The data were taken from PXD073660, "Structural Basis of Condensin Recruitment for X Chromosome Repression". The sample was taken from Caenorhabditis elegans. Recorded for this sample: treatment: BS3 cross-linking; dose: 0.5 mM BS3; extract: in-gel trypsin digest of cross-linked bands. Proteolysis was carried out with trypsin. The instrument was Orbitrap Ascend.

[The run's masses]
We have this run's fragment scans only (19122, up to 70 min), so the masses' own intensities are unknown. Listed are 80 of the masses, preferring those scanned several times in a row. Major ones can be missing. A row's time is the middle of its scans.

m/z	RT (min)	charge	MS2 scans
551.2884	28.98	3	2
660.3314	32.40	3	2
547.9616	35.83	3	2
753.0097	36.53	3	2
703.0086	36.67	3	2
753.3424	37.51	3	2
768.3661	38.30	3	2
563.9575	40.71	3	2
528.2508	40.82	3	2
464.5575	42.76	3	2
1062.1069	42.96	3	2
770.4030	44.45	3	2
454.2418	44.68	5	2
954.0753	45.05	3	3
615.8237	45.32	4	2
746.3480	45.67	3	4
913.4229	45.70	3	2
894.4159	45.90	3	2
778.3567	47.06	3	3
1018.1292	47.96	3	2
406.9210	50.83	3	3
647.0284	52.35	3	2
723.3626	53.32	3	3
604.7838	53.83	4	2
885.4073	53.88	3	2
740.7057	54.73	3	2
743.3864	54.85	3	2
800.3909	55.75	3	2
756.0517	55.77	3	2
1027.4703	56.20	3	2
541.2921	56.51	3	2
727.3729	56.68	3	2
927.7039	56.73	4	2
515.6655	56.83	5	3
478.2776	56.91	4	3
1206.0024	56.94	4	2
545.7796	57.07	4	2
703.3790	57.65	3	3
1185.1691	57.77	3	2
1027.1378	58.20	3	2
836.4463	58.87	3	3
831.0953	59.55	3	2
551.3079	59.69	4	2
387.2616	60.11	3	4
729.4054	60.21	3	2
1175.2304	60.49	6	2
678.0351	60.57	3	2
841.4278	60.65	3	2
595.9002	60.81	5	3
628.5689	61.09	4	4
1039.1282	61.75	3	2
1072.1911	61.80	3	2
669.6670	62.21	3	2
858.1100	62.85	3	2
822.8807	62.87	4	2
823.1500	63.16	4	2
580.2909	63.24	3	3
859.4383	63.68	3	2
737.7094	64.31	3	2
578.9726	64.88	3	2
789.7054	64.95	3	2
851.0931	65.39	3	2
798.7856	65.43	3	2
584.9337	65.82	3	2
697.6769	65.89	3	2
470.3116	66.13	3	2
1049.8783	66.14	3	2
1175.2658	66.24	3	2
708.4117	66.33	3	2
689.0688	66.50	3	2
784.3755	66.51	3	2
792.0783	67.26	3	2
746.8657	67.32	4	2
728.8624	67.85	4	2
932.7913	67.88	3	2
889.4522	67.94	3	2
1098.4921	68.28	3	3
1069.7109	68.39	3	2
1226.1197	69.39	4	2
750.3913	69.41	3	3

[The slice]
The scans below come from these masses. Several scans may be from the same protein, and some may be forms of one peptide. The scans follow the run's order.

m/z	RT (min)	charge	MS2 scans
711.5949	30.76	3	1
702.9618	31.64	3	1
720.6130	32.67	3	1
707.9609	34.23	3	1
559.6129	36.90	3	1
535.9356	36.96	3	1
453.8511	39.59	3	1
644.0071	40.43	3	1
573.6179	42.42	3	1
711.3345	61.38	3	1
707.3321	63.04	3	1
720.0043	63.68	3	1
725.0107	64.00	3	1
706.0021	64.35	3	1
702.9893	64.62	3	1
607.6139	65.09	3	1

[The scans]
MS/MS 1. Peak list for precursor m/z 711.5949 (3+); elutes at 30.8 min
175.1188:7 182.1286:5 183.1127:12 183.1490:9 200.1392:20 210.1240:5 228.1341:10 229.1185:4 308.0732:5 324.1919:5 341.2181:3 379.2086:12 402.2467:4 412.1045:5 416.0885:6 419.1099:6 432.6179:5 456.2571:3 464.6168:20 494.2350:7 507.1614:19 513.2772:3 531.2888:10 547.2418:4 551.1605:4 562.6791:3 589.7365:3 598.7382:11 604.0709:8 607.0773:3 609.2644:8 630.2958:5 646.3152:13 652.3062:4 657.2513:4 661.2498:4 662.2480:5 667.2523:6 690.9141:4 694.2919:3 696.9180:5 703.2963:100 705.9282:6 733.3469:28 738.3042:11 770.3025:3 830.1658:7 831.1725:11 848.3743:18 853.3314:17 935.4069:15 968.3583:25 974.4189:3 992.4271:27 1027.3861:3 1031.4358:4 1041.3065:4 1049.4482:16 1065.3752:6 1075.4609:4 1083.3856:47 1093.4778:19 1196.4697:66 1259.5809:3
Identified fragments: y1 +R = 175.1188 | y3 +NL = 402.2467 | y4 +E = 531.2888 | y5 +D = 646.3152 | y6 +S = 733.3469 | y7 +D = 848.3743 | y8 +S = 935.4069 | y9 +G = 992.4271 | y10 +T = 1093.4778 | y10^2 = 547.2418 | y12^2 +PI = 652.3062 | b2 +C(cam)M(ox) = 308.0732 | b4 +E(fe)N = 604.0709 | b6 +PE = 830.1658 | y4-H2O = 513.2772 | y9-H2O = 974.4189 | y10-H2O = 1075.4609
Putative peptide: C(cam)M(ox)ENPEPITGSDSDENLR plus an iron(III) ion in place of three protons (+52.911 Da), site not determined
Confidence: fairly confident
Lower-ranked matches: n/a
Source protein: Condensin complex subunit dpy-26 (dpy-26, G5EGE9)

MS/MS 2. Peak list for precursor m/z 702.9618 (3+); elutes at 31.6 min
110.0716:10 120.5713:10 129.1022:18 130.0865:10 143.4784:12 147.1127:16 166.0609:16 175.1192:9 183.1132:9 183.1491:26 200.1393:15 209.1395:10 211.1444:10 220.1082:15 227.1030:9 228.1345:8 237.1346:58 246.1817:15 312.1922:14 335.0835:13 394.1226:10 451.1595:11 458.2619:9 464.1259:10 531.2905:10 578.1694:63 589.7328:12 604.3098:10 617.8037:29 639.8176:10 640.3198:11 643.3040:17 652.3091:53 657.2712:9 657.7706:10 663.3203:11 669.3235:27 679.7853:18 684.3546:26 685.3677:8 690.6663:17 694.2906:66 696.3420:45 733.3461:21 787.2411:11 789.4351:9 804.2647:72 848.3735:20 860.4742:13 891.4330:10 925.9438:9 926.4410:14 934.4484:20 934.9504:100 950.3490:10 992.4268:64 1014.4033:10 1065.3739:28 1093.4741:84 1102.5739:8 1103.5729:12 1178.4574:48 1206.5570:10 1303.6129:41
Relative to scan 1, the neutral mass is about 25.90 Da lighter. Recurring here: scan 1's y1, y4, y6, y7, y9, y10 and y12^2. Shifted by that mass: scan 1's b4 to 578.1694, b6 to 804.2647.
Identified fragments: y1 +R = 175.1192 | y4 +ENL = 531.2905 | y6 +SD = 733.3461 | y7 +D = 848.3735 | y9 +GS = 992.4268 | y10 +T = 1093.4741 | y11 +I = 1206.5570 | y12 +P = 1303.6129 | y12^2 = 652.3091 | b2 +(carb)-C(cam)M = 335.0835 | b3 +E = 464.1259 | b4 +N = 578.1694 | b6 +PE = 804.2647 | b8 +PI = 1014.4033 | y12-H2O^2 = 643.3040 | b6-NH3 = 787.2411 | int(PIT) = 312.1922
Putative peptide: (carb)-C(cam)MENPEPITGSDSDENLR
Confidence: fairly confident
Lower-ranked matches: n/a
Source protein: Condensin complex subunit dpy-26 (dpy-26, G5EGE9)

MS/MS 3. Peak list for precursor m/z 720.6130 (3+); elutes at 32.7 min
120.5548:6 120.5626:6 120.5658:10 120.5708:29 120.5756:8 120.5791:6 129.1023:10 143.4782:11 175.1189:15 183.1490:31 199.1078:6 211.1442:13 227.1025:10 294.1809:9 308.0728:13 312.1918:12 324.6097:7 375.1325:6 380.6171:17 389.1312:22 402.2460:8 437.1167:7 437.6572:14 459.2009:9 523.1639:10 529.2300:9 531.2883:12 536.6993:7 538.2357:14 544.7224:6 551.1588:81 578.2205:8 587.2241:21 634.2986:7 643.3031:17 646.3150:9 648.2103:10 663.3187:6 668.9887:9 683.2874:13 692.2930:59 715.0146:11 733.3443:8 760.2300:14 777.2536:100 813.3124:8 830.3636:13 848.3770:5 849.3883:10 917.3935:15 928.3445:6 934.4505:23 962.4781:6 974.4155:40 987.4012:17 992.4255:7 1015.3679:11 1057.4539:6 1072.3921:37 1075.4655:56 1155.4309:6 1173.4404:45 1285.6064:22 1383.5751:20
Relative to scan 1, the neutral mass is about 27.05 Da heavier. Shared peaks include that scan's b2, y1, y3, y4 and y5.
Identified fragments: y1 +R = 175.1189 | y3 +NL = 402.2460 | y4 +E = 531.2883 | y5 +D = 646.3150 | y6 +S(ph) = 813.3124 | y7 +D = 928.3445 | y8 +S = 1015.3679 | y9 +G = 1072.3921 | y9^2 = 536.6993 | y10 +T = 1173.4404 | y10^2 = 587.2241 | y12 +PI = 1383.5751 | y12^2 = 692.2930 | b2 +C(cam)M(ox) = 308.0728 | b3 +E = 437.1167 | b4 +N = 551.1588 | b5 +P = 648.2103 | b6 +E = 777.2536 | y7-H3PO4 = 830.3636 | y8-H3PO4 = 917.3935 | y8-H3PO4^2 = 459.2009 | y9-H3PO4 = 974.4155 | y10-H3PO4 = 1075.4655 | y10-H2O = 1155.4309 | y10-H3PO4^2 = 538.2357 | y10-H2O^2 = 578.2205 | y12-H3PO4 = 1285.6064 | y12-H3PO4^2 = 643.3031 | y12-H2O^2 = 683.2874 | b6-NH3 = 760.2300 | a4 = 523.1639 | int(PI-CO) = 183.1490 | int(PE-CO) = 199.1078 | int(PI) = 211.1442 | int(PE) = 227.1025 | int(PIT-H2O) = 294.1809 | int(PIT) = 312.1918
Putative peptide: C(cam)M(ox)ENPEPITGSDS(ph)DENLR
Confidence: leaning
Lower-ranked matches: C(cam)M(ox)ENPEPITGS(ph)DSDENLR [doubtful]
The peaks do not settle the modification site.
Source protein: Condensin complex subunit dpy-26 (dpy-26, G5EGE9)

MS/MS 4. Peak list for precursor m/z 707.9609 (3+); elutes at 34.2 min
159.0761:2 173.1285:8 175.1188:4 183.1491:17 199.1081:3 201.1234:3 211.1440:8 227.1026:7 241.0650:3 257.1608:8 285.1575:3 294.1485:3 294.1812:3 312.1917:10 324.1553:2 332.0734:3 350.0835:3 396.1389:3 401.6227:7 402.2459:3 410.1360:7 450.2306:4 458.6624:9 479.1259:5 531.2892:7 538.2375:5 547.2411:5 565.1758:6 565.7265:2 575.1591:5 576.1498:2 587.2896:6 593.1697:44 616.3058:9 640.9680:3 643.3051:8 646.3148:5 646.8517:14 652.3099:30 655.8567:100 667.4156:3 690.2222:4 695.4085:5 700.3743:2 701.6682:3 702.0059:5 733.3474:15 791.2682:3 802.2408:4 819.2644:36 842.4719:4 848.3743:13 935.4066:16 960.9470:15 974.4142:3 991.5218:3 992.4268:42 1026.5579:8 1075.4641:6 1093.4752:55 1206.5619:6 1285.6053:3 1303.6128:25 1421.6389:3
Against scan 1, the neutral mass is about 10.90 Da lighter. Shared peaks include that scan's y5, y6, y7, y8, y9, y10, y10^2 and y12^2. Shifted by that mass: scan 1's b4 to 593.1697, b6 to 819.2644.
Identified fragments: y1 +R = 175.1188 | y3 +NL = 402.2459 | y4 +E = 531.2892 | y5 +D = 646.3148 | y6 +S = 733.3474 | y7 +D = 848.3743 | y8 +S = 935.4066 | y9 +G = 992.4268 | y10 +T = 1093.4752 | y10^2 = 547.2411 | y11 +I = 1206.5619 | y12 +P = 1303.6128 | y12^2 = 652.3099 | b2 +(ac)-C(cam)M(ox) = 350.0835 | b3 +E = 479.1259 | b4 +N = 593.1697 | b5 +P = 690.2222 | b6 +E = 819.2644 | y9-H2O = 974.4142 | y10-H2O = 1075.4641 | y10-H2O^2 = 538.2375 | y12-H2O = 1285.6053 | y12-H2O^2 = 643.3051 | b2-H2O = 332.0734 | b4-H2O = 575.1591 | b6-NH3 = 802.2408 | a4 = 565.1758 | a6 = 791.2682 | int(TG) = 159.0761 | int(PI-CO) = 183.1491 | int(PE-CO) = 199.1081 | int(PI) = 211.1440 | int(PE) = 227.1026 | int(PIT-H2O) = 294.1812 | int(PIT) = 312.1917 | int(PEP) = 324.1553
Putative peptide: (ac)-C(cam)M(ox)ENPEPITGSDSDENLR
Confidence: fairly confident
Lower-ranked matches: n/a
Source protein: Condensin complex subunit dpy-26 (dpy-26, G5EGE9)

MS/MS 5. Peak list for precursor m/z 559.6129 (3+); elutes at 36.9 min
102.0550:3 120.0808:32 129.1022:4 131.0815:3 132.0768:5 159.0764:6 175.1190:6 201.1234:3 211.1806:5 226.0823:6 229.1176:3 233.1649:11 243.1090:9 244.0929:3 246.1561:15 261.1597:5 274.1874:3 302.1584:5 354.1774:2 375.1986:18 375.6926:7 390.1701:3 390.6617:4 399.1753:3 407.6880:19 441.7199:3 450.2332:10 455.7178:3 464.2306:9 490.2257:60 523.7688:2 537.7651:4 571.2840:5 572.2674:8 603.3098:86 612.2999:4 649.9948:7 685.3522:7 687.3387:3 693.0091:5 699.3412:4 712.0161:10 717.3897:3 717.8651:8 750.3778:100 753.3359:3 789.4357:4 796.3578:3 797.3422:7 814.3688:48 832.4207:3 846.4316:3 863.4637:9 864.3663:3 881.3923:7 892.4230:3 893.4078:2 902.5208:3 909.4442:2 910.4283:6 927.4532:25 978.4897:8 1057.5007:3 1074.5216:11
Identified fragments: y1 +R = 175.1190 | y2 +A = 246.1561 | y3 +E = 375.1986 | y4 +D = 490.2257 | y5 +I = 603.3098 | y5^2 = 302.1584 | y6 +F = 750.3778 | y6^2 = 375.6926 | y7 +L = 863.4637 | y8 +D = 978.4897 | y12^2 = 717.8651 | b2 +NQ = 243.1090 | b5 +KAE = 571.2840 | b6 +Q = 699.3412 | b7 +D = 814.3688 | b7^2 = 407.6880 | b8 +L = 927.4532 | b8^2 = 464.2306 | b9 +F = 1074.5216 | b9^2 = 537.7651 | y7-NH3 = 846.4316 | b2-NH3 = 226.0823 | b3-NH3 = 354.1774 | b7-H2O = 796.3578 | b7-NH3 = 797.3422 | b7-NH3^2 = 399.1753 | b8-H2O = 909.4442 | b8-NH3 = 910.4283 | b8-NH3^2 = 455.7178 | b9-NH3 = 1057.5007 | int(DL-CO) = 201.1234 | int(DL) = 229.1176 | int(LF-CO) = 233.1649 | int(QD) = 244.0929 | int(LF) = 261.1597 | immonium E = 102.0550 | immonium F = 120.0808
Putative peptide: NQKAEQDLFIDEAR
Confidence: confident
Lower-ranked matches: n/a
Source protein: Condensin complex subunit dpy-26 (dpy-26, G5EGE9)

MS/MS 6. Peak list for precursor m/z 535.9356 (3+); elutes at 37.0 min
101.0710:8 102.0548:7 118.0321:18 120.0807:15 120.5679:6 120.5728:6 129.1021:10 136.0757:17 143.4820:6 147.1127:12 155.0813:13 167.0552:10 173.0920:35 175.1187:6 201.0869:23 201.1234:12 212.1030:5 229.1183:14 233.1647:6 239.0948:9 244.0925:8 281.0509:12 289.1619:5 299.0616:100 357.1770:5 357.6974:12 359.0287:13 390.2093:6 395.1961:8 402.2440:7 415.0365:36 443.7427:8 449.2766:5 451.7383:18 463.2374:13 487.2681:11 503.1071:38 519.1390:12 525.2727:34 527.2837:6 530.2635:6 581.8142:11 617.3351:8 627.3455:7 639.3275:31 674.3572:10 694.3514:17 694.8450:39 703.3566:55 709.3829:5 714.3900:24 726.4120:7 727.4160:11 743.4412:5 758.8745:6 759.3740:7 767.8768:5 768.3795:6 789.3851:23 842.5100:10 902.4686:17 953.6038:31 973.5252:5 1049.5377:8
Identified fragments: y1 +K = 147.1127 | y6 = 674.3572 | y7 +D = 789.3851 | y7^2 = 395.1961 | y8 +I = 902.4686 | y8^2 = 451.7383 | y9 +F = 1049.5377 | y9^2 = 525.2727 | y10^2 +L = 581.8142 | y11^2 +D = 639.3275 | y12^2 +Q = 703.3566 | y13^2 +E = 767.8768 | b2 +AE = 201.0869 | y1-H2O = 129.1021 | y12-H2O^2 = 694.3514 | y12-NH3^2 = 694.8450 | y13-H2O^2 = 758.8745 | a2 = 173.0920 | prec-NH3^3 = 530.2635 | int(QDL) = 357.1770 | immonium Q = 101.0710 | immonium E = 102.0548 | immonium F = 120.0807 | y13-H2O^2 13C = 759.3740 | y13^2 13C = 768.3795
Putative peptide: AEQDLFIDEARGNK
Confidence: confident
Lower-ranked matches: n/a
Source protein: Condensin complex subunit dpy-26 (dpy-26, G5EGE9)

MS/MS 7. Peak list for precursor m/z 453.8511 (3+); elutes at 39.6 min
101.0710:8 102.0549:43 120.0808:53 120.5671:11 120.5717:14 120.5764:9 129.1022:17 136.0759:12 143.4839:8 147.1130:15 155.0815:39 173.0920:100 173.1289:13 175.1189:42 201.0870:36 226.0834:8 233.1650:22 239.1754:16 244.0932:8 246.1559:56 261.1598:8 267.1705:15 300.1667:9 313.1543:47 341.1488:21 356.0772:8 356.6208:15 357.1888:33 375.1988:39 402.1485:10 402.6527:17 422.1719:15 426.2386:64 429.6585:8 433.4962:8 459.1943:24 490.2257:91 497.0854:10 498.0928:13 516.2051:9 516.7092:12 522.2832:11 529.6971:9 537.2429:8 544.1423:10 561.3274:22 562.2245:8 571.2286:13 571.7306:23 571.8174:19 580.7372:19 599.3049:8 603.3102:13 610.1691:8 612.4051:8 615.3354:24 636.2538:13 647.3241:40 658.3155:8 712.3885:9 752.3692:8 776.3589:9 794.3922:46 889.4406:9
Relative to scan 5, the neutral mass is about 317.29 Da lighter. Recurring here: scan 5's y1, y2, y3, y4 and y5. Moved by the same mass: that scan's b7 to 497.0854 (b4 here), b8 to 610.1691 (b5 here).
Identified fragments: y1 +R = 175.1189 | y2 +A = 246.1559 | y3 +E = 375.1988 | y4 +D = 490.2257 | y5 +I = 603.3102 | y8^2 +D(fe)LF = 516.2051 | b2 +AE = 201.0870 | b4 +QD(fe) = 497.0854 | b5 +L = 610.1691 | y3-H2O = 357.1888 | y9-H2O^2 = 571.2286 | a2 = 173.0920 | immonium Q = 101.0710 | immonium E = 102.0549 | immonium F = 120.0808
Putative peptide: AEQDLFIDEAR plus an iron(III) ion in place of three protons (+52.911 Da), site not determined
Confidence: fairly confident
Lower-ranked matches: n/a
Source protein: Condensin complex subunit dpy-26 (dpy-26, G5EGE9)

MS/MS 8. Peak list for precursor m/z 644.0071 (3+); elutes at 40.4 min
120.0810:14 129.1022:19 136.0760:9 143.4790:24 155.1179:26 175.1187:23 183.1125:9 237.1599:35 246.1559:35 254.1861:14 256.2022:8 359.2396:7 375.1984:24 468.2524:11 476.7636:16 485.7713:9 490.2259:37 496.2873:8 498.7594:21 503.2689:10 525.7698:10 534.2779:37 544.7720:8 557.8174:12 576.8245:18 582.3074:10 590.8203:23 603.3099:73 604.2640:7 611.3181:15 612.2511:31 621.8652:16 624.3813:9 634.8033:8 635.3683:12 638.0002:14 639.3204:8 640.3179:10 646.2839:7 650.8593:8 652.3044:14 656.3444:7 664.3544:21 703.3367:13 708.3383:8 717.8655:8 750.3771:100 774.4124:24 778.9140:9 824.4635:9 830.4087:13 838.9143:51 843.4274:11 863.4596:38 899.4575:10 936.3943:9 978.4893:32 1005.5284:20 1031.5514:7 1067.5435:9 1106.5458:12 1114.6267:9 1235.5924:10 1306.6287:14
Relative to scan 5, the neutral mass is about 253.18 Da heavier. The peaks in common include that scan's y2, y3, y4, y5, y6, y7, y8 and y12^2. Moved by the same mass, divided by the ion's charge: scan 5's b2 to 496.2873 (b4 here), b5 to 824.4635 (b7 here), b7 to 1067.5435 (b9 here), b7^2 to 534.2779 (b9^2 here), b8^2 to 590.8203 (b10^2 here).
Identified fragments: y1 +R = 175.1187 | y2 +A = 246.1559 | y3 +E = 375.1984 | y4 +D = 490.2259 | y5 +I = 603.3099 | y6 +F = 750.3771 | y7 +L = 863.4596 | y8 +D = 978.4893 | y9 +Q = 1106.5458 | y10 +E = 1235.5924 | y11 +A = 1306.6287 | y12^2 +K = 717.8655 | y14^2 +NQ = 838.9143 | b2 +(+26)-VK = 254.1861 | b4 +NQ = 496.2873 | b5 +K = 624.3813 | b7 +AE = 824.4635 | b8^2 +Q = 476.7636 | b9 +D = 1067.5435 | b9^2 = 534.2779 | b10^2 +L = 590.8203 | b11^2 +F = 664.3544 | y9-H2O^2 = 544.7720 | y14-NH3^2 = 830.4087 | b2-NH3 = 237.1599 | b8-NH3^2 = 468.2524 | b10-NH3^2 = 582.3074 | prec-H2O^3 = 638.0002 | immonium F = 120.0810
Putative peptide: (+26)-VKNQKAEQDLFIDEAR
Confidence: fairly confident
Lower-ranked matches: n/a
Source protein: Condensin complex subunit dpy-26 (dpy-26, G5EGE9)

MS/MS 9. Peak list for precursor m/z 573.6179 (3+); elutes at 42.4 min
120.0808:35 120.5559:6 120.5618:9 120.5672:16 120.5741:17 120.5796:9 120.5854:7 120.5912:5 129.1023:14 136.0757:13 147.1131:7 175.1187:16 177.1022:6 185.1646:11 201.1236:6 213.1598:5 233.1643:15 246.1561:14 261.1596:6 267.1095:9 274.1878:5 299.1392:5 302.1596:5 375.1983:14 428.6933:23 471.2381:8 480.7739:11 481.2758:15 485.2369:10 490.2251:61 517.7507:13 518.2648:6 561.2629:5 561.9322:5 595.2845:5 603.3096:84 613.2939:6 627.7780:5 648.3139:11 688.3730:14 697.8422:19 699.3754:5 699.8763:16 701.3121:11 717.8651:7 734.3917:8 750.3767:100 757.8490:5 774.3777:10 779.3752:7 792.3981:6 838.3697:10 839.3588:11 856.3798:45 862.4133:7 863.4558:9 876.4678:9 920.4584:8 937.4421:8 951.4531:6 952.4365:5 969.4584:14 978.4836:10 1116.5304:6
Relative to scan 5, this peptide measures about 42.02 Da heavier. The peaks in common include scan 5's y3, y4, y5, y5^2, y6, y7, y8 and y12^2. Moved by the same mass, divided by the ion's charge: that scan's b5 to 613.2939, b7 to 856.3798, b7^2 to 428.6933, b8 to 969.4584, b8^2 to 485.2369.
Identified fragments: y1 +R = 175.1187 | y2 +A = 246.1561 | y3 +E = 375.1983 | y4 +D = 490.2251 | y5 +I = 603.3096 | y5^2 = 302.1596 | y6 +F = 750.3767 | y7 +L = 863.4558 | y8 +D = 978.4836 | y12^2 = 717.8651 | b5 = 613.2939 | b7 +QD = 856.3798 | b7^2 = 428.6933 | b8 +L = 969.4584 | b8^2 = 485.2369 | b9 +F = 1116.5304 | b2-H2O = 267.1095 | b5-H2O = 595.2845 | b7-H2O = 838.3697 | b7-NH3 = 839.3588 | b8-H2O = 951.4531 | b8-NH3 = 952.4365 | int(LF-CO) = 233.1643 | int(LF) = 261.1596 | immonium F = 120.0808
Putative peptide: (ac)-NQKAEQDLFIDEAR
Confidence: leaning
Lower-ranked matches: n/a
Source protein: Condensin complex subunit dpy-26 (dpy-26, G5EGE9), if the peptide is right

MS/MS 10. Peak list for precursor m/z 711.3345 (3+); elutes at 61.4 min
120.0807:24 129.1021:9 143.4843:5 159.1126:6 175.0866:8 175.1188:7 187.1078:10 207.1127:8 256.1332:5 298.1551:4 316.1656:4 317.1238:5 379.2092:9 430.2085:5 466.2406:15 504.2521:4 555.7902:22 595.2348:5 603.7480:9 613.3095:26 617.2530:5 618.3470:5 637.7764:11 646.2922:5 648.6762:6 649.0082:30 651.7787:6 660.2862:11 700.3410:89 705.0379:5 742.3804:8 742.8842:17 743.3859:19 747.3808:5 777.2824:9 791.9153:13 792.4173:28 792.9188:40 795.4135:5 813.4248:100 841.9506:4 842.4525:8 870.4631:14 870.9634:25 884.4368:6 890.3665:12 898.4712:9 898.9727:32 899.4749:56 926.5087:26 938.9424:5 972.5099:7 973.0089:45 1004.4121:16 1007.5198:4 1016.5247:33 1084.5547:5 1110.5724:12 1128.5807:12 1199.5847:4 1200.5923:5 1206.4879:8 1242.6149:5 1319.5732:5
Identified fragments: y1 +R = 175.1188 | y3 +GF = 379.2092 | y4 +S = 466.2406 | y5 +F = 613.3095 | y6 +S = 700.3410 | y7 +L = 813.4248 | y8 +L = 926.5087 | y9 +W(ox) = 1128.5807 | y10 +N = 1242.6149 | b6 = 617.2530 | b7 +C(cam) = 777.2824 | b8 +L = 890.3665 | b9 +N = 1004.4121 | b10 +W(ox) = 1206.4879 | b10^2 = 603.7480 | b11 +L = 1319.5732 | b11^2 = 660.2862 | y5-H2O^2 = 298.1551 | y7-H2O = 795.4135 | y9-H2O = 1110.5724 | y9-H2O^2 = 555.7902 | b10-NH3^2 = 595.2348 | b11-NH3^2 = 651.7787 | int(W(ox)L) = 316.1656 | int(NW(ox)) = 317.1238 | int(LNW(ox)) = 430.2085 | immonium F = 120.0807
Putative peptide: GNKDSDC(cam)LNW(ox)LLSFSGFR
Confidence: fairly confident
Lower-ranked matches: n/a
Source protein: Condensin complex subunit dpy-26 (dpy-26, G5EGE9)

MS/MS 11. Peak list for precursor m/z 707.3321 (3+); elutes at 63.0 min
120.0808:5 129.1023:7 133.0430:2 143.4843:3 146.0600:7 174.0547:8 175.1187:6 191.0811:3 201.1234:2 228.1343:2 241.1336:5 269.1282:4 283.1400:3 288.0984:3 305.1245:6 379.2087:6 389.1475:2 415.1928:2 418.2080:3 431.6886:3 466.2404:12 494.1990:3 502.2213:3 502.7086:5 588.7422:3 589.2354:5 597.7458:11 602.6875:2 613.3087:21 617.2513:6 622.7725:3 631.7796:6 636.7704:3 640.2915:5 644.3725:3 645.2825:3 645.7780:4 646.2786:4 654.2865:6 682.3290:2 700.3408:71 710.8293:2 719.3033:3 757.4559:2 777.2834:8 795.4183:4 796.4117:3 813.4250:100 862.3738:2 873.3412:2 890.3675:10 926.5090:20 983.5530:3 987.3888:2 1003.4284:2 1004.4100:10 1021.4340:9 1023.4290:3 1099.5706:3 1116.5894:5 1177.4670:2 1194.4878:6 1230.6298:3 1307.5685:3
Against scan 10, this peptide measures about 12.01 Da lighter. Recurring here: scan 10's b9, y1, y3, y4, y5, y6, y7 and y8. Moved by the same mass, divided by the ion's charge: that scan's b10 to 1194.4878, b10^2 to 597.7458, b11 to 1307.5685, b11^2 to 654.2865, y9 to 1116.5894.
Identified fragments: y1 +R = 175.1187 | y3 +GF = 379.2087 | y4 +S = 466.2404 | y5 +F = 613.3087 | y6 +S = 700.3408 | y7 +L = 813.4250 | y8 +L = 926.5090 | y9 +W(kyn) = 1116.5894 | y10 +N = 1230.6298 | b4 = 415.1928 | b5 +S = 502.2213 | b6 +D = 617.2513 | b7 +C(cam) = 777.2834 | b7^2 = 389.1475 | b8 +L = 890.3675 | b9 +N = 1004.4100 | b9^2 = 502.7086 | b10 +W(kyn) = 1194.4878 | b10^2 = 597.7458 | b11 +L = 1307.5685 | b11^2 = 654.2865 | b12^2 +L = 710.8293 | y6-H2O = 682.3290 | y7-H2O = 795.4183 | b3-NH3 = 283.1400 | b8-NH3 = 873.3412 | b9-NH3 = 987.3888 | b9-NH3^2 = 494.1990 | b10-NH3 = 1177.4670 | b10-H2O^2 = 588.7422 | b10-NH3^2 = 589.2354 | b11-H2O^2 = 645.2825 | b11-NH3^2 = 645.7780 | a8 = 862.3738 | int(LS) = 201.1234 | int(LN) = 228.1343 | int(NW(kyn)) = 305.1245 | int(LNW(kyn)) = 418.2080 | immonium F = 120.0808 | immonium C(cam) = 133.0430 | b11-NH3^2 13C = 646.2786
Putative peptide: GNKDSDC(cam)LNW(kyn)LLSFSGFR
Confidence: fairly confident
Lower-ranked matches: n/a
Source protein: Condensin complex subunit dpy-26 (dpy-26, G5EGE9)

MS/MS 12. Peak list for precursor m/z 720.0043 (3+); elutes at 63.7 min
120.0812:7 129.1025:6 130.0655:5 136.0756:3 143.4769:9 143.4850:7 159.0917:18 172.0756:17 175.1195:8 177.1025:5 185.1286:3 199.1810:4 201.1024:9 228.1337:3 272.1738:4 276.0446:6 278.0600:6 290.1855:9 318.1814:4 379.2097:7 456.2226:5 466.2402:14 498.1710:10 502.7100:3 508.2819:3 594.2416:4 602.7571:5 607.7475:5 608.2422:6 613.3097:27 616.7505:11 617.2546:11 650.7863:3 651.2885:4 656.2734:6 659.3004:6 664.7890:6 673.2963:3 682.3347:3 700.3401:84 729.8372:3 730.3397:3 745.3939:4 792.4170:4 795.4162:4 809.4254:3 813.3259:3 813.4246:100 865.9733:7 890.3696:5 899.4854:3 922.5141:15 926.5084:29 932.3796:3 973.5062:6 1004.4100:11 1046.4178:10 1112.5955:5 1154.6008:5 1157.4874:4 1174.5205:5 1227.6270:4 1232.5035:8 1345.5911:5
Identified fragments: -
Putative peptide: no reliable match

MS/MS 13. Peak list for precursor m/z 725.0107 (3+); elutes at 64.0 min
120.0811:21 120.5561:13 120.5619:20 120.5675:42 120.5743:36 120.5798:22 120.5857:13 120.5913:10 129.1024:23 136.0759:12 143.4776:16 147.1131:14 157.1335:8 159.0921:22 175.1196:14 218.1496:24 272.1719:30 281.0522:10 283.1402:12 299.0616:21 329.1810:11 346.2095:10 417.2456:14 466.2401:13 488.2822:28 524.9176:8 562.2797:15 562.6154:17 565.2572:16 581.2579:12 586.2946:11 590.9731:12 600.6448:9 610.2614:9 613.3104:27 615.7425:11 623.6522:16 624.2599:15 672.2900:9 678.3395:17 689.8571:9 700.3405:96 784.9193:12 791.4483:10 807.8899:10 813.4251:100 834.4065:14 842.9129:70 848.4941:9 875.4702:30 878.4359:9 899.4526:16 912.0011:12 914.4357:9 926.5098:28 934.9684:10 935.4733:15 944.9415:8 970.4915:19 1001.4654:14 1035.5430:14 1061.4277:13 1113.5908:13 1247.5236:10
Identified fragments: y1 +R = 175.1196 | y4 +SGF = 466.2401 | y5 +F = 613.3104 | y6 +S = 700.3405 | y7 +L = 813.4251 | y8 +L = 926.5098 | y13^2 = 807.8899 | b9 = 1061.4277 | b10 +W = 1247.5236 | b10^2 = 624.2599 | b3-NH3 = 283.1402 | b10-NH3^2 = 615.7425 | b11-NH3^2 = 672.2900 | a3 = 272.1719 | immonium F = 120.0811 | immonium W = 159.0921
Putative peptide: GNKD(cam)SDC(cam)LNWLLSFSGFR
Confidence: doubtful
Lower-ranked matches: GNK(cam)DSDC(cam)LNWLLSFSGFR [doubtful]; (cam)-GNKDSDC(cam)LNWLLSFSGFR [doubtful]; GNKDSD(cam)C(cam)LNWLLSFSGFR [doubtful]
The peaks do not settle the modification site.
Source protein: Condensin complex subunit dpy-26 (dpy-26, G5EGE9), if the peptide is right

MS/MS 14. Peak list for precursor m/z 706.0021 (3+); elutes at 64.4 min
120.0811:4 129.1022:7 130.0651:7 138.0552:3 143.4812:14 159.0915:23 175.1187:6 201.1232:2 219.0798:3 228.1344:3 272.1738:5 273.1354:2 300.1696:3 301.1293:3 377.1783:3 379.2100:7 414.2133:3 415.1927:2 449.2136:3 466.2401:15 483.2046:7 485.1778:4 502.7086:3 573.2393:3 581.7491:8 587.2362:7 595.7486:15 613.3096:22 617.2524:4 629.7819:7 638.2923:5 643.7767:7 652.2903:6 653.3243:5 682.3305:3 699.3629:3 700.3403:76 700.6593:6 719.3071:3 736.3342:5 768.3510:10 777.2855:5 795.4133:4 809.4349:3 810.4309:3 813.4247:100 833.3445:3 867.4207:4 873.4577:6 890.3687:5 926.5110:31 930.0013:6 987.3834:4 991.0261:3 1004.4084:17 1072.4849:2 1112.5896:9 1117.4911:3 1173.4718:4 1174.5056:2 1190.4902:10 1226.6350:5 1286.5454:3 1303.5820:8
Against scan 11, this peptide measures about 3.99 Da lighter. The peaks in common include scan 11's b9^2, y1, y3, y4, y5, y6, y7 and y8. Shifted by that mass, divided by the ion's charge: that scan's b10 to 1190.4902, b10^2 to 595.7486, b11 to 1303.5820, b11^2 to 652.2903, y9 to 1112.5896.
Identified fragments: y1 +R = 175.1187 | y3 +GF = 379.2100 | y4 +S = 466.2401 | y5 +F = 613.3096 | y6 +S = 700.3403 | y7 +L = 813.4247 | y8 +L = 926.5110 | y9 +W = 1112.5896 | y10 +N = 1226.6350 | b3 +GNK = 300.1696 | b4 +D = 415.1927 | b6 +SD = 617.2524 | b7 +C(cam) = 777.2855 | b8 +L = 890.3687 | b9 +N = 1004.4084 | b9^2 = 502.7086 | b10 +W = 1190.4902 | b10^2 = 595.7486 | b11 +L = 1303.5820 | b11^2 = 652.2903 | y4-NH3 = 449.2136 | y6-H2O = 682.3305 | y7-H2O = 795.4133 | b9-NH3 = 987.3834 | b10-NH3 = 1173.4718 | b10-NH3^2 = 587.2362 | b11-NH3 = 1286.5454 | b11-NH3^2 = 643.7767 | a3 = 272.1738 | int(LS) = 201.1232 | int(LN) = 228.1344 | int(NW-CO) = 273.1354 | int(NW) = 301.1293 | int(LNW) = 414.2133 | immonium F = 120.0811 | immonium W = 159.0915
Putative peptide: GNKDSDC(cam)LNWLLSFSGFR
Confidence: confident
Lower-ranked matches: n/a
Source protein: Condensin complex subunit dpy-26 (dpy-26, G5EGE9)

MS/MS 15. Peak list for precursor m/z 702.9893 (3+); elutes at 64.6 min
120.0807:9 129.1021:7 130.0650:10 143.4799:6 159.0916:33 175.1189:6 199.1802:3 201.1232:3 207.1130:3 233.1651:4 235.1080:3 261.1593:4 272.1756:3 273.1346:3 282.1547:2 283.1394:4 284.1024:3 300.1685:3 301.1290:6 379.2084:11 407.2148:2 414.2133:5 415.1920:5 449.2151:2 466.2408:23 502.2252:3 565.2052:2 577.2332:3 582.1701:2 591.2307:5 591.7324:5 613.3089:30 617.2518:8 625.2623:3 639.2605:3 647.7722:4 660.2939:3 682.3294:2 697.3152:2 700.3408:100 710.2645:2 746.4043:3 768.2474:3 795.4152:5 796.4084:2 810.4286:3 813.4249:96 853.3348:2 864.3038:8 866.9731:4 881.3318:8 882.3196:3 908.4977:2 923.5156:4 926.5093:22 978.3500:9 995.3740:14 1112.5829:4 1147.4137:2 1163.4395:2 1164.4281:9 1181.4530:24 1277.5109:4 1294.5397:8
Compared with scan 14, the neutral mass is about 9.04 Da lighter. Shared peaks include that scan's y1, y3, y4, y5, y6, y7, y8 and y9. Moved by the same mass, divided by the ion's charge: scan 14's b7 to 768.2474, b8 to 881.3318, b9 to 995.3740, b10 to 1181.4530, b10^2 to 591.2307.
Identified fragments: y1 +R = 175.1189 | y3 +GF = 379.2084 | y4 +S = 466.2408 | y5 +F = 613.3089 | y6 +S = 700.3408 | y7 +L = 813.4249 | y7^2 = 407.2148 | y8 +L = 926.5093 | y9 +W = 1112.5829 | b3 +GNK = 300.1685 | b4 +D = 415.1920 | b5 +S = 502.2252 | b6 +D = 617.2518 | b7 +C(triox) = 768.2474 | b8 +L = 881.3318 | b9 +N = 995.3740 | b10 +W = 1181.4530 | b10^2 = 591.2307 | b11 +L = 1294.5397 | b11^2 = 647.7722 | y4-NH3 = 449.2151 | y6-H2O = 682.3294 | y7-H2O = 795.4152 | y8-H2O = 908.4977 | b3-H2O = 282.1547 | b3-NH3 = 283.1394 | b8-NH3 = 864.3038 | b9-NH3 = 978.3500 | b10-H2O = 1163.4395 | b10-NH3 = 1164.4281 | b11-NH3 = 1277.5109 | b11-NH3^2 = 639.2605 | a8 = 853.3348 | prec-NH3^3 = 697.3152 | int(LS) = 201.1232 | int(SF-CO) = 207.1130 | int(SF) = 235.1080 | int(NW-CO) = 273.1346 | int(NW) = 301.1290 | int(LNW) = 414.2133 | int(C(triox)LNW) = 565.2052 | immonium F = 120.0807 | immonium W = 159.0916 | b10^2 13C = 591.7324
Putative peptide: GNKDSDC(triox)LNWLLSFSGFR
Confidence: fairly confident
Lower-ranked matches: n/a
Source protein: Condensin complex subunit dpy-26 (dpy-26, G5EGE9)

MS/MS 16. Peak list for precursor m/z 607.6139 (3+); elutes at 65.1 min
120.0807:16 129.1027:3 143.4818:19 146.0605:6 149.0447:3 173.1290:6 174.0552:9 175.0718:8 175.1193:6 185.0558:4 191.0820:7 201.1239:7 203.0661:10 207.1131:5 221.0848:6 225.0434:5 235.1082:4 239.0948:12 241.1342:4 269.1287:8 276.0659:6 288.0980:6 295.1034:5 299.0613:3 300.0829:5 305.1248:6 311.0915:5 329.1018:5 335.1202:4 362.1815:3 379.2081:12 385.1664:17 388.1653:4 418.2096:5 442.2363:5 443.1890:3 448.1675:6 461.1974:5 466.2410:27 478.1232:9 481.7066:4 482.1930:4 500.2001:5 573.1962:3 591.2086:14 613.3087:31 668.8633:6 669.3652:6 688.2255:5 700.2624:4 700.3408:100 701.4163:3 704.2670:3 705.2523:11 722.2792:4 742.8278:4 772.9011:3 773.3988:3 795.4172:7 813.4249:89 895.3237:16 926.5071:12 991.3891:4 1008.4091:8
Compared with scan 11, the neutral mass is about 299.15 Da lighter. Recurring here: scan 11's y1, y3, y4, y5, y6, y7 and y8. Shifted by that mass: that scan's b5 to 203.0661 (b2 here), b7 to 478.1232 (b4 here), b8 to 591.2086 (b5 here), b9 to 705.2523 (b6 here), b10 to 895.3237 (b7 here).
Identified fragments: y1 +R = 175.1193 | y3 +GF = 379.2081 | y4 +S = 466.2410 | y5 +F = 613.3087 | y6 +S = 700.3408 | y7 +L = 813.4249 | y8 +L = 926.5071 | b2 +DS = 203.0661 | b4 +DC(cam) = 478.1232 | b5 +L = 591.2086 | b6 +N = 705.2523 | b7 +W(kyn) = 895.3237 | b8 +L = 1008.4091 | y3-NH3 = 362.1815 | y7-H2O = 795.4172 | b2-H2O = 185.0558 | b3-H2O = 300.0829 | b5-H2O = 573.1962 | b6-NH3 = 688.2255 | b8-NH3 = 991.3891 | a2 = 175.0718 | int(LS-CO) = 173.1290 | int(LS) = 201.1239 | int(SF-CO) = 207.1131 | int(SF) = 235.1082 | int(DC(cam)) = 276.0659 | int(NW(kyn)) = 305.1248 | int(C(cam)LN) = 388.1653 | int(LNW(kyn)) = 418.2096 | immonium F = 120.0807
Putative peptide: DSDC(cam)LNW(kyn)LLSFSGFR
Confidence: fairly confident
Lower-ranked matches: n/a
Source protein: Condensin complex subunit dpy-26 (dpy-26, G5EGE9)

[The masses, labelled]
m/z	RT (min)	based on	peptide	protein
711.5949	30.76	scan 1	C(cam)M(ox)ENPEPITGSDSDENLR and an iron(III) ion in place of three protons (+52.911 Da), position not fixed by the fragments	dpy-26
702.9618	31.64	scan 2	(carb)-C(cam)MENPEPITGSDSDENLR	dpy-26
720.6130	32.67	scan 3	C(cam)M(ox)ENPEPITGSDS(ph)DENLR (site uncertain)	dpy-26
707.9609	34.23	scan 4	(ac)-C(cam)M(ox)ENPEPITGSDSDENLR	dpy-26
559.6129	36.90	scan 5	NQKAEQDLFIDEAR	dpy-26
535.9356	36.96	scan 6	AEQDLFIDEARGNK	dpy-26
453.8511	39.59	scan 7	AEQDLFIDEAR and an iron(III) ion in place of three protons (+52.911 Da), position not fixed by the fragments	dpy-26
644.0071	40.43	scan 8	(+26)-VKNQKAEQDLFIDEAR	dpy-26
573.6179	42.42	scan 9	(ac)-NQKAEQDLFIDEAR (uncertain)	dpy-26, if the peptide is right
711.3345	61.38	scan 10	GNKDSDC(cam)LNW(ox)LLSFSGFR	dpy-26
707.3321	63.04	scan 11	GNKDSDC(cam)LNW(kyn)LLSFSGFR	dpy-26
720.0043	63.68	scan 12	no label	-
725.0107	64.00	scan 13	GNKD(cam)SDC(cam)LNWLLSFSGFR (only a guess)	dpy-26, if the peptide is right
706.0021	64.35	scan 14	GNKDSDC(cam)LNWLLSFSGFR	dpy-26
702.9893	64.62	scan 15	GNKDSDC(triox)LNWLLSFSGFR	dpy-26
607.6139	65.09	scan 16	DSDC(cam)LNW(kyn)LLSFSGFR	dpy-26

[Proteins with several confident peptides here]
- Scans 1, 2, 3, 4, 5, 6, 7, 8, 10, 11, 14, 15 and 16: 7 peptides of Condensin complex subunit dpy-26 (dpy-26, G5EGE9). These scans cover residues 866-917 of its 1263 residues. Scans 9 and 13 may belong here too.